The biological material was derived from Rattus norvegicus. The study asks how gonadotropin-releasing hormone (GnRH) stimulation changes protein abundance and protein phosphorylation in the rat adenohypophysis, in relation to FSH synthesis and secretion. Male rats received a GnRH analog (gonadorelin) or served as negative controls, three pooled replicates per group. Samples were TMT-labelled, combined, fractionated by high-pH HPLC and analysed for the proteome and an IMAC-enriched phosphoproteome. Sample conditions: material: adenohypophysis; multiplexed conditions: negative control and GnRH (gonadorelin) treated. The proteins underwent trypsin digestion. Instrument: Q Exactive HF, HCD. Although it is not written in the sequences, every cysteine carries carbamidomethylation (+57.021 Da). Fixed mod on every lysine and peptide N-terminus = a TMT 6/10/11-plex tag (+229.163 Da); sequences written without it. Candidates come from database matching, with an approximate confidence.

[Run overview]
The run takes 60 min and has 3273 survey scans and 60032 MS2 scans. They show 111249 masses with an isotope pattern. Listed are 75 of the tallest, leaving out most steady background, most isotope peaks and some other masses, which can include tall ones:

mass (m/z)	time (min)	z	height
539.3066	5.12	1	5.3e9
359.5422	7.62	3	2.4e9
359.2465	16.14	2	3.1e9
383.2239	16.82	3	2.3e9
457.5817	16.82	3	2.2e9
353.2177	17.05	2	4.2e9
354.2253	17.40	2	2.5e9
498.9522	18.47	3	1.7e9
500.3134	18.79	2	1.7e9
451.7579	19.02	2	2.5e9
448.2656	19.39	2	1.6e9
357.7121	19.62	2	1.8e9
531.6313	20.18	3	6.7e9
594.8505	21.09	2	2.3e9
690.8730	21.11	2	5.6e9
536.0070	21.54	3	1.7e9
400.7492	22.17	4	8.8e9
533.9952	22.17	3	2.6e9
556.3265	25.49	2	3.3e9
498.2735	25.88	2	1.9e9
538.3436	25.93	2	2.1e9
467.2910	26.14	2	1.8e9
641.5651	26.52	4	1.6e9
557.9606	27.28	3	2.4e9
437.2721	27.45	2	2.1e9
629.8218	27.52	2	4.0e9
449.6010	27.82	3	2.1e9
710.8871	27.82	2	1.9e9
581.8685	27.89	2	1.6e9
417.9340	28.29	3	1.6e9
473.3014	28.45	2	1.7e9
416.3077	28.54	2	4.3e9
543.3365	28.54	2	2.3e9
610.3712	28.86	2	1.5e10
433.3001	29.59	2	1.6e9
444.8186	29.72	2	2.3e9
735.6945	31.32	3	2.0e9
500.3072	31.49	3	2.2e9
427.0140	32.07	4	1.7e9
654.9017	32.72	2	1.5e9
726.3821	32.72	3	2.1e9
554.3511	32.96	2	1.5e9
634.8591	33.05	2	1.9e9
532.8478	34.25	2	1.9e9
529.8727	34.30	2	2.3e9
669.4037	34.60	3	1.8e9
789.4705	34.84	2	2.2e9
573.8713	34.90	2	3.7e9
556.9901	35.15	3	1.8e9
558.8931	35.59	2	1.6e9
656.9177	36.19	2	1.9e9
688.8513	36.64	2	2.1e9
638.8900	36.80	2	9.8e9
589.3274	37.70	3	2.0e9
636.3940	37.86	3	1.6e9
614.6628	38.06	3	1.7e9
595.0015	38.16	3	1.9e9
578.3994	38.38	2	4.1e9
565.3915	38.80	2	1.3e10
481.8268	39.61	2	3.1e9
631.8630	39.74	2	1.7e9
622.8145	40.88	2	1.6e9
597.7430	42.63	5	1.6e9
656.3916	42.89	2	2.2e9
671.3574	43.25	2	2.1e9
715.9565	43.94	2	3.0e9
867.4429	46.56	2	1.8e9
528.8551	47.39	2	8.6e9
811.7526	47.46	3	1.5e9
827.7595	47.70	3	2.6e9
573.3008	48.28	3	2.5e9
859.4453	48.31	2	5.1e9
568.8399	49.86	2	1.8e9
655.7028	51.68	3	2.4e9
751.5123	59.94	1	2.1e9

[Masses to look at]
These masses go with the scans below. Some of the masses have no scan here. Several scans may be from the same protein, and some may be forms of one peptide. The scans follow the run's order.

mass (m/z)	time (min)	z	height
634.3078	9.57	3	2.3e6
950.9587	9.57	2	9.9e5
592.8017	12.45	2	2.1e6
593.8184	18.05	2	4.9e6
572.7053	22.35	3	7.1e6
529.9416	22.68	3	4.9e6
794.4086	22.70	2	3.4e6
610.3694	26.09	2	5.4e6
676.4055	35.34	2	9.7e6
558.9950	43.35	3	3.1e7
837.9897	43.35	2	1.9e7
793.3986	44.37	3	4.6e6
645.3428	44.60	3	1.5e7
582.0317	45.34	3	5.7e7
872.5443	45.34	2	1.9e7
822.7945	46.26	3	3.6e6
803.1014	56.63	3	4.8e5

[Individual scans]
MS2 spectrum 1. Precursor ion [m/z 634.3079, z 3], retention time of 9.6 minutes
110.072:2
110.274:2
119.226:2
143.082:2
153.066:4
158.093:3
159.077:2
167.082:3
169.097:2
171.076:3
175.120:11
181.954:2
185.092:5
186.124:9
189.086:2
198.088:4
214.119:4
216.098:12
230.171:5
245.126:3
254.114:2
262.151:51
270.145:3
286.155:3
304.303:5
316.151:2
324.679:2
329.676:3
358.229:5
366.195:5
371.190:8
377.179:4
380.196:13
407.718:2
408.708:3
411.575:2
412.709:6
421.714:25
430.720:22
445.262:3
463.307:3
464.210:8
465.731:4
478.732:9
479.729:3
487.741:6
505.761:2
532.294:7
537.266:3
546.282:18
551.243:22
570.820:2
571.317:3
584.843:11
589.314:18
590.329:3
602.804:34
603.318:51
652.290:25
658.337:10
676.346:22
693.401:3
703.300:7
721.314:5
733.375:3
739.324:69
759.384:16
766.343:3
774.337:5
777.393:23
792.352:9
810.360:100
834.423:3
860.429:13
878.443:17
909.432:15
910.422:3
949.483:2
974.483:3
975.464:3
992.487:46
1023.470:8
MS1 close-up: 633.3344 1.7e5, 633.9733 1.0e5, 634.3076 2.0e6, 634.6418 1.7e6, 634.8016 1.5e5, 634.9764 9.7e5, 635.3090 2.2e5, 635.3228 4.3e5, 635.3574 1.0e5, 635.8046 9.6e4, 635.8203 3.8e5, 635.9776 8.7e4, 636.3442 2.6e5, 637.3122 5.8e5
Fragment annotation: y8+ at 810.360, y7+ at 739.324, y2+ at 262.151, b8+ at 992.487, y6+ at 652.290, b6+ at 777.393, y5+ at 551.243, b5+ at 676.346, b4+ at 589.314, b7+ at 878.443, b6-H2O+ at 759.384, y9+ at 909.432, b7-H2O+ at 860.429, internal-TN at 216.098, y1+ at 175.120, b5-H2O+ at 658.337, y8-H2O+ at 792.352, internal-NV-CO at 186.124, y10+ at 1023.470, y4+ at 464.210, b3+ at 532.294, y7-H2O+ at 721.314, b1+ at 358.229, cleaved tag at 230.171, internal-NV at 214.119, internal-TN-H2O at 198.088, y3+ at 377.179, b8-NH3+ at 975.464, b2+ at 445.262, y2-NH3+ at 245.126, b8-H2O+ at 974.483, y1-NH3+ at 158.093, internal-ST-H2O at 171.076, internal-ST at 189.086, internal-AS at 159.077
Candidates, best first:
  QSSGSTTNVASTSSDSR (near certain, 99%)
Protein: Cytoplasmic linker associated protein 1 (Clasp1, F1LNQ9)

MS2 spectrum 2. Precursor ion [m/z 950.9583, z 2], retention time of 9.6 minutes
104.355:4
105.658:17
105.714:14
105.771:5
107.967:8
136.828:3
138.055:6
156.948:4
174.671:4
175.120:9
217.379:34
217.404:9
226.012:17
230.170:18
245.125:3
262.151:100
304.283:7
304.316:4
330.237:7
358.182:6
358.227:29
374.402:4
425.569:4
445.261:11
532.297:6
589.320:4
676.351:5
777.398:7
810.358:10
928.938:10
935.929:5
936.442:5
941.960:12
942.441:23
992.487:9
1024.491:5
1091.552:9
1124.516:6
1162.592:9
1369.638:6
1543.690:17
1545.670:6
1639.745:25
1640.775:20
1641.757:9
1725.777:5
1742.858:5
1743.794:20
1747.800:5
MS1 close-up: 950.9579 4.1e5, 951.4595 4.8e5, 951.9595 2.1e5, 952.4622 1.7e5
Same neutral mass as scan 1, in a different charge state and at about the same time. Recurring here: that scan's b3+, b4+, b5+, b6+, b8+, y1+, y2+ and y8+.
Fragment annotation: y2+ at 262.151, b1+ at 358.227, b15+ at 1639.745, p-NH3++ at 942.441, cleaved tag at 230.170, y16+ at 1543.690, p-H2O++ at 941.960, b2+ at 445.261, y8+ at 810.358, b9+ at 1091.552, y1+ at 175.120, b10+ at 1162.592, b8+ at 992.487, b6+ at 777.398, a1+ at 330.237, b3+ at 532.297, y11+ at 1124.516, y14+ at 1369.638, b5+ at 676.351, b4+ at 589.320, y2-NH3+ at 245.125
Candidates, best first:
  QSSGSTTNVASTSSDSR (near certain, 99%)
Protein: Cytoplasmic linker associated protein 1 (Clasp1, F1LNQ9)

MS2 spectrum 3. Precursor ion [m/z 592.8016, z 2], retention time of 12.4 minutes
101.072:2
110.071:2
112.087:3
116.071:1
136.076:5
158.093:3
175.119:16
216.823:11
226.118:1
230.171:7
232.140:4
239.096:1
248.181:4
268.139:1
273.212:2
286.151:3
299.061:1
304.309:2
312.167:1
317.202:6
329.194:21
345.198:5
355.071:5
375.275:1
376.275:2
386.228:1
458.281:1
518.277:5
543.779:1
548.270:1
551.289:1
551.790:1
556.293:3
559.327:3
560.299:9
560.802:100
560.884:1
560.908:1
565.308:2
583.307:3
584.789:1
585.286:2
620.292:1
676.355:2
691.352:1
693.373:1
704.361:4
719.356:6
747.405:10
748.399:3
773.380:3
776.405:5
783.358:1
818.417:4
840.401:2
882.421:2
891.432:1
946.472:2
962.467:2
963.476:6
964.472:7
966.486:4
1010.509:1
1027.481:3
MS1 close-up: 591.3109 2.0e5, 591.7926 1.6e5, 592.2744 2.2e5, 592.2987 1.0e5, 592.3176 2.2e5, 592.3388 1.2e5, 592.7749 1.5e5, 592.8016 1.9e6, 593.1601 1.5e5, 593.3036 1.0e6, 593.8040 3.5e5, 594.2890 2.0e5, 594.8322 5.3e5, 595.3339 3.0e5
Fragment annotation: p-CH4SO++ at 560.802, y1+ at 175.119, cleaved tag at 230.171, a1+ at 317.202, b4-CH4SO+ at 719.356, b1+ at 345.198, y6-CH4SO+ at 776.405, immonium Y at 136.076, y2-NH3+ at 286.151, y1-NH3+ at 158.093, immonium R-NH3 at 112.087, b3-CH4SO+ at 556.293, y5-NH3+ at 676.355, immonium Q at 101.072, b5+ at 882.421, y6+ at 840.401, y4+ at 565.308, b3+ at 620.292, b4+ at 783.358, y5+ at 693.373
Candidates, best first:
  DM[+15.9949]QYVQR (near certain, 99%)
Protein: Zinc finger protein 622 like 1 (Zfp622l1, A0ABK0LLS1)

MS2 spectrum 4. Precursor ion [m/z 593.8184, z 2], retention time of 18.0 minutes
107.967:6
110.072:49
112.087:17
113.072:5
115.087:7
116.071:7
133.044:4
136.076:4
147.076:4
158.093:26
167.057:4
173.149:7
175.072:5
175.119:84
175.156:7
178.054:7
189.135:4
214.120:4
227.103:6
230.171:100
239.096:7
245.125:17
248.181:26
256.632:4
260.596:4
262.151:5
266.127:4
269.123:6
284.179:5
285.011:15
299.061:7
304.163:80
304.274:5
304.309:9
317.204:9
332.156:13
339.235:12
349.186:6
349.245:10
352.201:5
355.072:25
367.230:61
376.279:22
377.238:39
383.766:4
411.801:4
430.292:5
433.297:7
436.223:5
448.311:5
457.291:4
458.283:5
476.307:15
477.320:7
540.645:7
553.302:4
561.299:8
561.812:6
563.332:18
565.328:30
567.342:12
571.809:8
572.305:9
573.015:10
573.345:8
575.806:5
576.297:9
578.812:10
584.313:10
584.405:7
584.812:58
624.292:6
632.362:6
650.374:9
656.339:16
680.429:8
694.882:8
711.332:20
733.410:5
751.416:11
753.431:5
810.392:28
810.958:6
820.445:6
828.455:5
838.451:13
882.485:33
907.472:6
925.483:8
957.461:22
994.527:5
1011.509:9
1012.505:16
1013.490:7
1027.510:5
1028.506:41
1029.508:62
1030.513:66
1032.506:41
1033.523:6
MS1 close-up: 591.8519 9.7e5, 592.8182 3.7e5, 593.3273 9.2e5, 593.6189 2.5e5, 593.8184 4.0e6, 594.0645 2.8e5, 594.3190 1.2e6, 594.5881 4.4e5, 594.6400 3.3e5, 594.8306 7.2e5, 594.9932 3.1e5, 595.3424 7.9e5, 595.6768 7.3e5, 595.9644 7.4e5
Fragment annotation: cleaved tag at 230.171, y1+ at 175.119, p-H2O++ at 584.812, b1+ at 377.238, y8+ at 810.392, y1-NH3+ at 158.093, y7+ at 711.332, b3+ at 563.332, y2-NH3+ at 245.125, immonium R-NH3 at 112.087, b8+ at 1012.505, b2+ at 476.307, b6+ at 838.451, y3-NH3+ at 332.156, b5+ at 751.416, a1+ at 349.245, b4+ at 650.374, b7+ at 925.483, b7-H2O+ at 907.472, y6+ at 624.292, b4-H2O+ at 632.362, b6-H2O+ at 820.445, y3+ at 349.186, b5-H2O+ at 733.410, y2+ at 262.151, y4+ at 436.223, a2+ at 448.311
Candidates, best first:
  FVSSTSSSR (near certain, 99%)
Protein: Keratin, type II cytoskeletal 75 (Krt75, Q6IG05) (or a close relative), a common contaminant

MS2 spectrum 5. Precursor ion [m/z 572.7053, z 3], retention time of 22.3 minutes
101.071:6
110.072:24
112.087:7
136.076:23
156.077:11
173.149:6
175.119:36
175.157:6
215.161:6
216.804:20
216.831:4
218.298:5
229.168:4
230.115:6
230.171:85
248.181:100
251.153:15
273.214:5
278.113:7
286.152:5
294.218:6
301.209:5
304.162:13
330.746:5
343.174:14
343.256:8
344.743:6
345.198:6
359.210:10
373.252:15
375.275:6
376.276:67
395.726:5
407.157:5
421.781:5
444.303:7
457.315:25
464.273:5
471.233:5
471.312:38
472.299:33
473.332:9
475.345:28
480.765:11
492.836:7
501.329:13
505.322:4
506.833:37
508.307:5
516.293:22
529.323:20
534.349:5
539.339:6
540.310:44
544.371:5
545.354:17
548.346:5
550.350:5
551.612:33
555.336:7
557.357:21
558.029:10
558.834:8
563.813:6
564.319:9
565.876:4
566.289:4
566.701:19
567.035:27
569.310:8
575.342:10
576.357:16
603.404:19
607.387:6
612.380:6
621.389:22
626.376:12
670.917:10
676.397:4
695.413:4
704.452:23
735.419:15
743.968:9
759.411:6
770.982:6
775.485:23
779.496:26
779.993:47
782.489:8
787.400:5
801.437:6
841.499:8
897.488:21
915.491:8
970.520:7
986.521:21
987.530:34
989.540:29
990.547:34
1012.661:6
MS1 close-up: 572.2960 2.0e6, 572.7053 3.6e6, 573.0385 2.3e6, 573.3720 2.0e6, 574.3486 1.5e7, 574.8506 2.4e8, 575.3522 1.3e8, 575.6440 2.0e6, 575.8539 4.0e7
Fragment annotation: cleaved tag at 230.171, y1+ at 376.276, b5++ at 471.312, b6++ at 506.833, y2+ at 475.345, p-NH3+++ at 567.035, y4+ at 704.452, y5+ at 775.485, b8++ at 621.389, b7++ at 557.357, p-H2O+++ at 566.701, y3+ at 603.404, b3++ at 373.252, b9++ at 670.917, immonium Q at 101.071, b8-H2O++ at 612.380, b2++ at 344.743, b1++ at 294.218, b6+ at 1012.661, b7-H2O++ at 548.346, b4++ at 421.781
Candidates, best first:
  KTGPVATQVK (near certain, 99%)
Protein: Treacher Collins Franceschetti syndrome 1, homolog (Predicted), isoform CRA_a (Tcof1_predicted, A6IXE0)

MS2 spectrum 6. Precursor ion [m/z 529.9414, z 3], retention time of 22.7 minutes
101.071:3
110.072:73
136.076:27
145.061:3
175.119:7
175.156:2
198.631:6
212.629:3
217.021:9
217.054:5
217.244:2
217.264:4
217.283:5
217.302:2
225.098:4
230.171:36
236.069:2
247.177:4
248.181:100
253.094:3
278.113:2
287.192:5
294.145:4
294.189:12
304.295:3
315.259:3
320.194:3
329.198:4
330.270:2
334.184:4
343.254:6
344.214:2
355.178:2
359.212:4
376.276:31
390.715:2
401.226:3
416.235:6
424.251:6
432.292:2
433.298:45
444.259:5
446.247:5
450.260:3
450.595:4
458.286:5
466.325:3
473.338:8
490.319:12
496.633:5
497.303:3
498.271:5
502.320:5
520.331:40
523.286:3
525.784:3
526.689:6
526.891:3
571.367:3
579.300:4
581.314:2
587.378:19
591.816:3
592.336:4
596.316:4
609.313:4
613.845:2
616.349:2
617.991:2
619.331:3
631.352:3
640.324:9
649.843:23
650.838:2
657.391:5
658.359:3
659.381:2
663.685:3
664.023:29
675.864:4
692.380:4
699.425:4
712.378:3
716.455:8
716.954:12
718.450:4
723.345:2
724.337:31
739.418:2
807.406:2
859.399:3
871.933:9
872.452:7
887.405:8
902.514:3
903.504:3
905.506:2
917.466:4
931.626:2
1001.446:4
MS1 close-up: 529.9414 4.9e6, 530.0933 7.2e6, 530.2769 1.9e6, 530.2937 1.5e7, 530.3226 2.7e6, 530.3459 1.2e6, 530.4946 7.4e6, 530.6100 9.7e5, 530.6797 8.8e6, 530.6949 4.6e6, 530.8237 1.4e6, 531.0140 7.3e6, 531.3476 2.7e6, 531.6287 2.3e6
Fragment annotation: cleaved tag at 230.171, y1+ at 376.276, b4+ at 724.337, immonium Y at 136.076, y3+ at 587.378, y2+ at 490.319, y3++ at 294.189, b5+ at 887.405, b2+ at 446.247, b6+ at 1001.446, b1+ at 359.212, b3+ at 609.313, a3+ at 581.314
Candidates, best first:
  ESYDYNPNK (near certain, 99%)
Protein: Polycomb protein EED (Eed, A0A8J8YPE2)

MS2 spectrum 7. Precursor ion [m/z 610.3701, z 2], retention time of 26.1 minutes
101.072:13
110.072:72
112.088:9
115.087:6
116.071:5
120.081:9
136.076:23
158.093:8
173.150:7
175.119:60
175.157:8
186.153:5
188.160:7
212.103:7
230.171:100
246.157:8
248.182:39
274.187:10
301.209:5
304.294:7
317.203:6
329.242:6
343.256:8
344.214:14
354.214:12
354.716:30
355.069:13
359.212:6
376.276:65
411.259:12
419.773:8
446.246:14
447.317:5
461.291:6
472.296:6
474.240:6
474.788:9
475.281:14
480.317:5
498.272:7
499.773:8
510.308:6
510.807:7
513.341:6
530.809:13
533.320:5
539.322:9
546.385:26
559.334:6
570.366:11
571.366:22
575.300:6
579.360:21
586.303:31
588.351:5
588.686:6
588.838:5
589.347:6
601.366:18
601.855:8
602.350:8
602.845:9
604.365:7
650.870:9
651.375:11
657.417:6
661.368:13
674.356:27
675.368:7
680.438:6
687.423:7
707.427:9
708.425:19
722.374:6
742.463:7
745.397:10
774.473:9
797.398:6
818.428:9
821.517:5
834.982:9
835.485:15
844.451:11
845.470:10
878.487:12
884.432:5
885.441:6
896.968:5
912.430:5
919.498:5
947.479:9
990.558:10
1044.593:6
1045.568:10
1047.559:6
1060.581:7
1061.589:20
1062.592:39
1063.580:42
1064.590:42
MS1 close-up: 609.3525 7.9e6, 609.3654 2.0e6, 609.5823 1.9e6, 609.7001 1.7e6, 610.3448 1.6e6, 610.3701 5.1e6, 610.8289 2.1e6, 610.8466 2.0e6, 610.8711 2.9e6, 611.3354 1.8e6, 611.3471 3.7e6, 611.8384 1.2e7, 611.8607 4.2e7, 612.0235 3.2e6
Fragment annotation: cleaved tag at 230.171, y1+ at 376.276, b4+ at 674.356, y3+ at 546.385, p-H2O++ at 601.366, b2+ at 446.246, b6+ at 844.451, b5+ at 745.397, p-NH3++ at 601.855, b3+ at 559.334, b1+ at 317.203
Candidates, best first:
  SEIDAVK (toss-up, 50%)
Protein: Keratin, type II cytoskeletal 75 (Krt75, Q6IG05) (or a close relative), a common contaminant, if the peptide is right

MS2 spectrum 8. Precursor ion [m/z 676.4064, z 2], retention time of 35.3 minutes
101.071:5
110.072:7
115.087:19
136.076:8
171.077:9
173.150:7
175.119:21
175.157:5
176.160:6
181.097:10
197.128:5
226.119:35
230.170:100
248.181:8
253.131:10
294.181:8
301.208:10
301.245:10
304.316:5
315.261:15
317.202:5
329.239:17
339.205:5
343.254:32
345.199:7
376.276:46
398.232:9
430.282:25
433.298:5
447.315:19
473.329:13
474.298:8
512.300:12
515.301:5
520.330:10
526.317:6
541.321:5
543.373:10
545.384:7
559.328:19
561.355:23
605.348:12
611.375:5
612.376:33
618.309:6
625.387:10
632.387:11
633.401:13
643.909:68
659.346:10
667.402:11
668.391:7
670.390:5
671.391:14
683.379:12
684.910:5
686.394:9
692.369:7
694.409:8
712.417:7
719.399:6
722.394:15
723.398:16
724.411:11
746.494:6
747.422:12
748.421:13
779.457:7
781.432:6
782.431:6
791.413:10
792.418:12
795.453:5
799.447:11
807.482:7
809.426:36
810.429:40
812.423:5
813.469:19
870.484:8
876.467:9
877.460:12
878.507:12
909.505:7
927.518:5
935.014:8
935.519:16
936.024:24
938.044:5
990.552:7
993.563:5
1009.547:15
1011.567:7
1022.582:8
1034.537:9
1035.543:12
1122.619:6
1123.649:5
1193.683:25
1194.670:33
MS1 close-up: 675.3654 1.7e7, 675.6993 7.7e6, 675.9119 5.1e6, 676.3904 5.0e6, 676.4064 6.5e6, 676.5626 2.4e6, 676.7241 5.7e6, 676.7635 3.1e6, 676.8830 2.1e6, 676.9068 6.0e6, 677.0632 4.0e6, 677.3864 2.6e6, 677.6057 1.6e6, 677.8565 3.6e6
Fragment annotation: cleaved tag at 230.170, y1+ at 376.276, b1+ at 343.254, a1+ at 315.261, y8+ at 1009.547, y4+ at 633.401, y7+ at 878.507, p-H2O++ at 667.402, y3+ at 520.330, b2+ at 474.298, y6+ at 807.482, b5+ at 719.399
Candidates, best first:
  LMASSLGSK (very likely, 90%)
Protein: Cytoplasmic linker associated protein 1 (Clasp1, F1LNQ9)

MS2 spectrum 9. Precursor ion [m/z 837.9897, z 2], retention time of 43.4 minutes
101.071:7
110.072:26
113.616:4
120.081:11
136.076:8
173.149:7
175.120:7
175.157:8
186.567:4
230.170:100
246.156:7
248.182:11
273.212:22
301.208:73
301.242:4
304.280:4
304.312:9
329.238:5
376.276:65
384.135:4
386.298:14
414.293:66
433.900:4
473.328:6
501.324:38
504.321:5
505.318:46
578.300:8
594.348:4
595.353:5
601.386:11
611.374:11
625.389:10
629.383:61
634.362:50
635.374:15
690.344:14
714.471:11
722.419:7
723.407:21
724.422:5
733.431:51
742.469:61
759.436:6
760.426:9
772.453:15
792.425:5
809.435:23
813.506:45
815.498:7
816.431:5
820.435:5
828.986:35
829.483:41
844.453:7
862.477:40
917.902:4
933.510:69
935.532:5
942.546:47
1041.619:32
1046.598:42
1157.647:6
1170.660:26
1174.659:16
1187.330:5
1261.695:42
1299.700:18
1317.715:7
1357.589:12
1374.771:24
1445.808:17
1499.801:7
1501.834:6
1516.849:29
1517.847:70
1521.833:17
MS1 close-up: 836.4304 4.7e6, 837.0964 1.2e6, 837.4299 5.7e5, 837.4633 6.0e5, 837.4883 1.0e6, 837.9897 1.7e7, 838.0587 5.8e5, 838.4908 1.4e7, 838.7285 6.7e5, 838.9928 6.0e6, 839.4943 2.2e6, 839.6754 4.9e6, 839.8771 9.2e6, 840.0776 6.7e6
Fragment annotation: cleaved tag at 230.170, b1+ at 301.208, y6+ at 933.510, b2+ at 414.293, y1+ at 376.276, b5+ at 742.469, b4+ at 629.383, y4+ at 733.431, y3+ at 634.362, b7+ at 942.546, y2+ at 505.318, b6+ at 813.506, y9+ at 1261.695, y7+ at 1046.598, p-NH3++ at 829.483, y5+ at 862.477, b3+ at 501.324, p-H2O++ at 828.986, b8+ at 1041.619, b9+ at 1170.660, y10+ at 1374.771, a1+ at 273.212, b10+ at 1299.700, y8+ at 1174.659, a2+ at 386.298, a4+ at 601.386, a5+ at 714.471, b4-H2O+ at 611.374, immonium Q at 101.071, a3+ at 473.328
Candidates, best first:
  ALSQLAEVEEK (near certain, 99%)
Protein: Sorting nexin-1 (Snx1, Q99N27)

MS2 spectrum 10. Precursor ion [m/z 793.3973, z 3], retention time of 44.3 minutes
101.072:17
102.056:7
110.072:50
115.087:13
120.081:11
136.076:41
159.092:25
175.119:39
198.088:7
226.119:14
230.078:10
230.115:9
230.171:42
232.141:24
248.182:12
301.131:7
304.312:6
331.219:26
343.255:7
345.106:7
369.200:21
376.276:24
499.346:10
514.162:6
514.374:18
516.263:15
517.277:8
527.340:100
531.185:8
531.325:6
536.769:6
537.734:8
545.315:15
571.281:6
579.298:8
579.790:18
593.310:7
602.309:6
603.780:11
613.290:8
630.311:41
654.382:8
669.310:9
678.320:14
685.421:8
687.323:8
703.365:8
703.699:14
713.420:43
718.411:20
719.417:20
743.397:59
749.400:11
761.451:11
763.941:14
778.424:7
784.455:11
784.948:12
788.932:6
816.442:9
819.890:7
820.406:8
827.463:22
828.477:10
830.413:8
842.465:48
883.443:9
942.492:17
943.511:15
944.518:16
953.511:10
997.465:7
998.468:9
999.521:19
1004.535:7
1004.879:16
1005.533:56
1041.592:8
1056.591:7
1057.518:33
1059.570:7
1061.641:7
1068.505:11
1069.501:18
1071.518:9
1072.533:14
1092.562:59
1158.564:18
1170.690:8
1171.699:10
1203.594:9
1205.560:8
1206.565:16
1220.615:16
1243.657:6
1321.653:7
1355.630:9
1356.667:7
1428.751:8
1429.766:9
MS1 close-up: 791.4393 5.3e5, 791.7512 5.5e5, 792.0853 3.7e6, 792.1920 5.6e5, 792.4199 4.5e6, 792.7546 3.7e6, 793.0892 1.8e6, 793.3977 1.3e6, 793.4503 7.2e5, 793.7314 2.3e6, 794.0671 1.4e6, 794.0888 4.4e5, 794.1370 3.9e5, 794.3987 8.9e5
Fragment annotation: b3+ at 527.340, y6+ at 743.397, y9+ at 1092.562, y8+ at 1005.533, immonium H at 110.072, y7+ at 842.465, b4+ at 713.420, cleaved tag at 230.171, immonium Y at 136.076, y5+ at 630.311, y1+ at 175.119, b7+ at 1057.518, b1+ at 331.219, immonium W at 159.092, y2+ at 232.141, b5+ at 827.463, y3+ at 369.200, b8+ at 1158.564, b6+ at 942.492, immonium Q at 101.072, y10+ at 1220.615, immonium F at 120.081, a3+ at 499.346, internal-ND at 230.078, internal-TQ at 230.115, y10-NH3+ at 1203.594, y5-NH3+ at 613.290, internal-WNDD at 531.185, a4+ at 685.421, internal-WN at 301.131, internal-NDD at 345.106
Candidates, best first:
  TPVWNDDTQSYVLNFHGR (near certain, 99%)
Protein: Tubby protein homolog (Tub, O88808)

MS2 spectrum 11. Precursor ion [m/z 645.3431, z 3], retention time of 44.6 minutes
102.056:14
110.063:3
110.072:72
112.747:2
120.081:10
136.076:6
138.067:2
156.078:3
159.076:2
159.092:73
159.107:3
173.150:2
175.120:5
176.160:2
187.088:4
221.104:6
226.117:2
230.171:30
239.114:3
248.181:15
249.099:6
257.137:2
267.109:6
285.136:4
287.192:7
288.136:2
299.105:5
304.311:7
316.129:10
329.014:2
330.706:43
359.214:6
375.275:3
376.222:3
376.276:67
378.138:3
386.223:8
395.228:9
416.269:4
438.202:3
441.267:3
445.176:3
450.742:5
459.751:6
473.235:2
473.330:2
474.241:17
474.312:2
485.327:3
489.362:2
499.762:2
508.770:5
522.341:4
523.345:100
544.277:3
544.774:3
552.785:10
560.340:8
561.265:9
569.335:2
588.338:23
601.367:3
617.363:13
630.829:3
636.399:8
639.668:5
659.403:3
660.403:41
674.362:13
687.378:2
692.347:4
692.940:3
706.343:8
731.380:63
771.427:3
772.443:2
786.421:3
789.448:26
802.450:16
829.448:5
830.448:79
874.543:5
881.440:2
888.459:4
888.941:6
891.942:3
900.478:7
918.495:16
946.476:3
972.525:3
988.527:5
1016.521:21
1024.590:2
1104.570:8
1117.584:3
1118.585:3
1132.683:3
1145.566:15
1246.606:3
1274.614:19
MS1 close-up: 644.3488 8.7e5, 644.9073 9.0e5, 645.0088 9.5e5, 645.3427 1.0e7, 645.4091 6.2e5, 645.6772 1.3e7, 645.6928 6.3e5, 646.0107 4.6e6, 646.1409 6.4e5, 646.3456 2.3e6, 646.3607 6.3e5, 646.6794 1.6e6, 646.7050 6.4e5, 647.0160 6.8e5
Fragment annotation: y2+ at 523.345, b6+ at 830.448, immonium W at 159.092, immonium H at 110.072, y1+ at 376.276, b5+ at 731.380, y3++ at 330.706, y3+ at 660.403, cleaved tag at 230.171, y4+ at 789.448, b7+ at 1016.521, b9+ at 1274.614, b2+ at 474.241, a6+ at 802.450, y5+ at 918.495, b8+ at 1145.566, immonium E at 102.056, b4+ at 674.362, internal-WE at 316.129, immonium F at 120.081, y6++ at 552.785, b3+ at 561.265, y4++ at 395.228, y4-H2O++ at 386.223, y6+ at 1104.570, b10++ at 706.343, y5-H2O+ at 900.478, internal-EH-H2O at 249.099, internal-EH at 267.109, y5++ at 459.751, b1+ at 359.214, y5-H2O++ at 450.742, a7+ at 988.527, p-NH3+++ at 639.668, internal-HF at 285.136, y4-H2O+ at 771.427, y6-NH3++ iso1 at 544.774, y8++ at 630.829, internal-EH-CO at 239.114, y6-NH3++ at 544.277, internal-WEE at 445.176, y9++ at 687.378, internal-WE-CO at 288.136
Candidates, best first:
  EDSLGVWEEHFK (near certain, 99%)
Protein: Cytoplasmic linker associated protein 1 (Clasp1, F1LNQ9)

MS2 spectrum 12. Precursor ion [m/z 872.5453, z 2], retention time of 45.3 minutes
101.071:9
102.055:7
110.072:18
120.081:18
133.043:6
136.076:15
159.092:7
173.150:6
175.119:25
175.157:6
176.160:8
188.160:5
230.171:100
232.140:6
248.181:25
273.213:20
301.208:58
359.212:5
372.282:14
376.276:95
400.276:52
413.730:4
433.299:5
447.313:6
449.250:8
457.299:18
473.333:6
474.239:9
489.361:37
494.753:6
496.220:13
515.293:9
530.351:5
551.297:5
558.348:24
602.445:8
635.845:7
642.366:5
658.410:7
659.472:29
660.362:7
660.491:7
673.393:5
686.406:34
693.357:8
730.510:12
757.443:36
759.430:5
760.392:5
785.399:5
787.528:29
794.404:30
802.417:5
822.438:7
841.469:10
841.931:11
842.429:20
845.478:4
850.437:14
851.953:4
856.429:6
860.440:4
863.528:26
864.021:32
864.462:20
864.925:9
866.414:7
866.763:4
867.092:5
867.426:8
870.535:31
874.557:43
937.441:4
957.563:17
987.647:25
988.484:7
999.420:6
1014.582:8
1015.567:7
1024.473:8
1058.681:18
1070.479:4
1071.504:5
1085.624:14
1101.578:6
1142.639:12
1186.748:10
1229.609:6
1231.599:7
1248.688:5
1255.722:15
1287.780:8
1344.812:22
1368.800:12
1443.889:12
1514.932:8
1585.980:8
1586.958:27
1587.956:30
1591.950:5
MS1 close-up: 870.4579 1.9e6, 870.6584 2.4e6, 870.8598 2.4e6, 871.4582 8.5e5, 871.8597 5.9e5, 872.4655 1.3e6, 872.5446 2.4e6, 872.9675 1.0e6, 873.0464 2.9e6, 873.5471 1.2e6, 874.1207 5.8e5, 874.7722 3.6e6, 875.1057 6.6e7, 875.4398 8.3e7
Fragment annotation: cleaved tag at 230.171, y1+ at 376.276, b1+ at 301.208, b2+ at 400.276, y7+ at 874.557, y2+ at 489.361, b6+ at 757.443, b5+ at 686.406, p-NH3++ at 864.021, b7+ at 870.535, y6+ at 787.528, y4+ at 659.472, p-H2O++ at 863.528, y8+ at 987.647, b4+ at 558.348, y12+ at 1344.812, a1+ at 273.213, y9+ at 1058.681, b3+ at 457.299, b8+ at 957.563, b12+ at 1255.722, a2+ at 372.282, b10+ at 1085.624, y5+ at 730.510, b11+ at 1142.639, b13+ at 1368.800, y13+ at 1443.889, y10+ at 1186.748, immonium Q at 101.071, b9+ at 1014.582, y11+ at 1287.780, y3+ at 602.445, a5+ at 658.410, a4+ at 530.351
Candidates, best first:
  AVGTQALSGAGLLK (near certain, 99%)
Protein: Sorting nexin-1 (Snx1, Q99N27)

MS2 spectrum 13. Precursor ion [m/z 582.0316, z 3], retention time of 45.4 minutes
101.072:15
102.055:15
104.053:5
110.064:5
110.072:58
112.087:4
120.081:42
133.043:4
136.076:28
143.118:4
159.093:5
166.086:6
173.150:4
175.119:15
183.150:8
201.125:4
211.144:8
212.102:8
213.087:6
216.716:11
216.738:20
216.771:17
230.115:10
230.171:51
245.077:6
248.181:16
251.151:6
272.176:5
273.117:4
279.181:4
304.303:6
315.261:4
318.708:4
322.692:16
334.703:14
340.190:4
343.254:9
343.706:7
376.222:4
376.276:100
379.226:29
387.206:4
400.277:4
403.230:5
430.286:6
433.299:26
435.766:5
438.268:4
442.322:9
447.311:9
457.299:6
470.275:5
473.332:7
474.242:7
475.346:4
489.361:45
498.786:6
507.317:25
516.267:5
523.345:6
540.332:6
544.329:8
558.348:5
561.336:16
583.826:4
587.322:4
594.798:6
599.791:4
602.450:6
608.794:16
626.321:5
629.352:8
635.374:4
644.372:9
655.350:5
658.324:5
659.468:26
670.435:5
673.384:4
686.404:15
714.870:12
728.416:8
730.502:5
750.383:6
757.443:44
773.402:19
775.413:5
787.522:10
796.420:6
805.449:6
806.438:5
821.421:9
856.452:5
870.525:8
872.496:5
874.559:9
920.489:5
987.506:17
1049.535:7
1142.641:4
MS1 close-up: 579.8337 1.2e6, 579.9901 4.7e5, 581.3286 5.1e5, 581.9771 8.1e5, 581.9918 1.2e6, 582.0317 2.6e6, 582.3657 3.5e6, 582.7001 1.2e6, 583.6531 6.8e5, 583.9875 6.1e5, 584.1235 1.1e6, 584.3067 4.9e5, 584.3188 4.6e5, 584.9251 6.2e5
Same neutral mass as scan 12, at another charge and at about the same time. Recurring here: scan 12's b11+, y1+, y2+, y3+, y4+, y5+, y6+ and y7+.
Fragment annotation: y1+ at 376.276, cleaved tag at 230.171, y2+ at 489.361, b6+ at 757.443, y4+ at 659.468, b5+ at 686.404, immonium Q at 101.072, y6+ at 787.522, y7+ at 874.559, b7+ at 870.525, y3+ at 602.450, b4-H2O+ at 540.332, b3+ at 457.299, y5+ at 730.502, b4+ at 558.348, b11+ at 1142.641, b2+ at 400.277
Candidates, best first:
  AVGTQALSGAGLLK (near certain, 99%)
Protein: Sorting nexin-1 (Snx1, Q99N27)

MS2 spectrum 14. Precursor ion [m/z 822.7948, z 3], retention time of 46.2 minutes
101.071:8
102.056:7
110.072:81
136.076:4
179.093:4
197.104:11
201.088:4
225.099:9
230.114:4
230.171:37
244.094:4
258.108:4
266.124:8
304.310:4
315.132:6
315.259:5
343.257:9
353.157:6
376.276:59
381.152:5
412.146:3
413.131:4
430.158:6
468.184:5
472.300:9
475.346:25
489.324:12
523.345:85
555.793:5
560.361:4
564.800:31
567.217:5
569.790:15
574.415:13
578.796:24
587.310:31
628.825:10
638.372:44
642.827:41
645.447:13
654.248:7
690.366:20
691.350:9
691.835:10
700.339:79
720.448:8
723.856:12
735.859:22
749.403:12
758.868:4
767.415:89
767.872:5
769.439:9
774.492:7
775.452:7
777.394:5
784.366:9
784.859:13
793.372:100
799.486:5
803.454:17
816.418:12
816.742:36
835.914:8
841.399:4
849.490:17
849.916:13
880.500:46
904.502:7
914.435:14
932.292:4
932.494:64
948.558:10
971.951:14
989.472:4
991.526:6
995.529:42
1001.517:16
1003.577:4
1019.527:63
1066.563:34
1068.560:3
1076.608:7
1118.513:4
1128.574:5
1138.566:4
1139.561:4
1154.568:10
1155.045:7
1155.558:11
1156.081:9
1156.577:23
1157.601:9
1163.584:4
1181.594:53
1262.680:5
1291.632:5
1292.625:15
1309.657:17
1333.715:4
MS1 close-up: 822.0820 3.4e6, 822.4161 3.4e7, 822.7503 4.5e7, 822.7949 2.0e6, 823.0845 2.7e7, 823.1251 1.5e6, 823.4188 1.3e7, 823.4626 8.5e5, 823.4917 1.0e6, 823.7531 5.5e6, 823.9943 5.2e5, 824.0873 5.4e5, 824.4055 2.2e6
Fragment annotation: y1+ at 376.276, cleaved tag at 230.171, y2+ at 475.346, b5+ at 849.490, y4+ at 645.447, y3+ at 574.415, b6+ at 948.558, immonium Q at 101.071, b4+ at 720.448, b7+ at 1076.608, y5+ at 774.492, immonium E at 102.056, b9+ at 1262.680, b10+ at 1333.715, immonium Y at 136.076
Candidates, best first:
  YTLIEVQGEAETQEAVVK at M+1 (very likely, 90%)
Protein: Poly [ADP-ribose] polymerase (Parp3, A0A8I5ZLL0)

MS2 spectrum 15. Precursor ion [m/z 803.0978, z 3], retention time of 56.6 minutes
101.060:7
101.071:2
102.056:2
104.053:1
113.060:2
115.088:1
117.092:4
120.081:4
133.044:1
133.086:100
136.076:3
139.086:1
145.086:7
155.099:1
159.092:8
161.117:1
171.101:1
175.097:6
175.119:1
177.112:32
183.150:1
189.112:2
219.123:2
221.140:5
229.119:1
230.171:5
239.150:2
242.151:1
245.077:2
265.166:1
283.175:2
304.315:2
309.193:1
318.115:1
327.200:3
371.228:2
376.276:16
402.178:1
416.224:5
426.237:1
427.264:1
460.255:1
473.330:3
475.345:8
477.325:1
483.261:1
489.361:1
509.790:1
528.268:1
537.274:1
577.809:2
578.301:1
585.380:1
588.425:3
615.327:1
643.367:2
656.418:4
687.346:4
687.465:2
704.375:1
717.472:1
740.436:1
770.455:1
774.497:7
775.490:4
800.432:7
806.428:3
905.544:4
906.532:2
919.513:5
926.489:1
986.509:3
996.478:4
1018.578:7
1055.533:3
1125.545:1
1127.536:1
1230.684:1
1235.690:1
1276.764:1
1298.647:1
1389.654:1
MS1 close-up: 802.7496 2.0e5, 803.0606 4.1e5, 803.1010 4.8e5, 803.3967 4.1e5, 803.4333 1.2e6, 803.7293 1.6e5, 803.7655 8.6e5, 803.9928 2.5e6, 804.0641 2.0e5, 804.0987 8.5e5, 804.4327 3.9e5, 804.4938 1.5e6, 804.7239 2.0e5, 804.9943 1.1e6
Fragment annotation: y1+ at 376.276, immonium W at 159.092, y2+ at 475.345, y5+ at 774.497, b5+ at 800.432, cleaved tag at 230.171, y6+ at 905.544, b4+ at 687.346, b7-H2O+ at 1055.533, y3+ at 588.425, b6+ at 986.509, immonium E at 102.056, y4+ at 717.472, immonium C(cam) at 133.044, b10+ at 1389.654, immonium M at 104.053, y9+ at 1235.690
Candidates, best first:
  ENVDIWSVGCIMGELVK (near certain, 99%)
Protein: Mitogen-activated protein kinase 9 (Mapk9, P49186)

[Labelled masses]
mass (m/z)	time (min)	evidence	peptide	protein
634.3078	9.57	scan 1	QSSGSTTNVASTSSDSR	Clasp1
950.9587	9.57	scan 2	QSSGSTTNVASTSSDSR	Clasp1
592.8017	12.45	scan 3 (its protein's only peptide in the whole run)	DM[+15.9949]QYVQR	Zfp622l1 (rests on one peptide)
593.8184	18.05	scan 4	FVSSTSSSR	Krt75 (or a close relative), a contaminant
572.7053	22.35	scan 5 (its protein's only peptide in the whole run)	KTGPVATQVK	Treacher Collins Franceschetti syndrome 1, homolog (Predicted), isoform CRA_a (A6IXE0) (rests on one peptide)
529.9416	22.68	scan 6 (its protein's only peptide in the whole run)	ESYDYNPNK	Eed (rests on one peptide)
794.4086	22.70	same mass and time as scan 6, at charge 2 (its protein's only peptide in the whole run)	ESYDYNPNK	Eed (rests on one peptide)
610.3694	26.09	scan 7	SEIDAVK (only a guess)	Krt75 (or a close relative), a contaminant, if the peptide is right
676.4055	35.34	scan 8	LMASSLGSK	Clasp1
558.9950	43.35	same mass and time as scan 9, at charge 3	ALSQLAEVEEK	Snx1
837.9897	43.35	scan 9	ALSQLAEVEEK	Snx1
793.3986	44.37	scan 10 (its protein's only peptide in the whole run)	TPVWNDDTQSYVLNFHGR	Tub (rests on one peptide)
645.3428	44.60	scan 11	EDSLGVWEEHFK	Clasp1
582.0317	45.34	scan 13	AVGTQALSGAGLLK	Snx1
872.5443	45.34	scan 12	AVGTQALSGAGLLK	Snx1
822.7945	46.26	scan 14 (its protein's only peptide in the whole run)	YTLIEVQGEAETQEAVVK at M+1	Parp3 (rests on one peptide)
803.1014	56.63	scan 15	ENVDIWSVGCIMGELVK	Mapk9

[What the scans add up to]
- Scans 1, 2, 8 and 11: 3 peptides of Cytoplasmic linker associated protein 1 (Clasp1, F1LNQ9). These scans cover residues 278-286, 653-669 and 1374-1385 of its 1578 residues.
- Scans 9, 12 and 13: 2 peptides of Sorting nexin-1 (Snx1, Q99N27). These scans cover residues 273-286 and 366-376 of its 522 residues.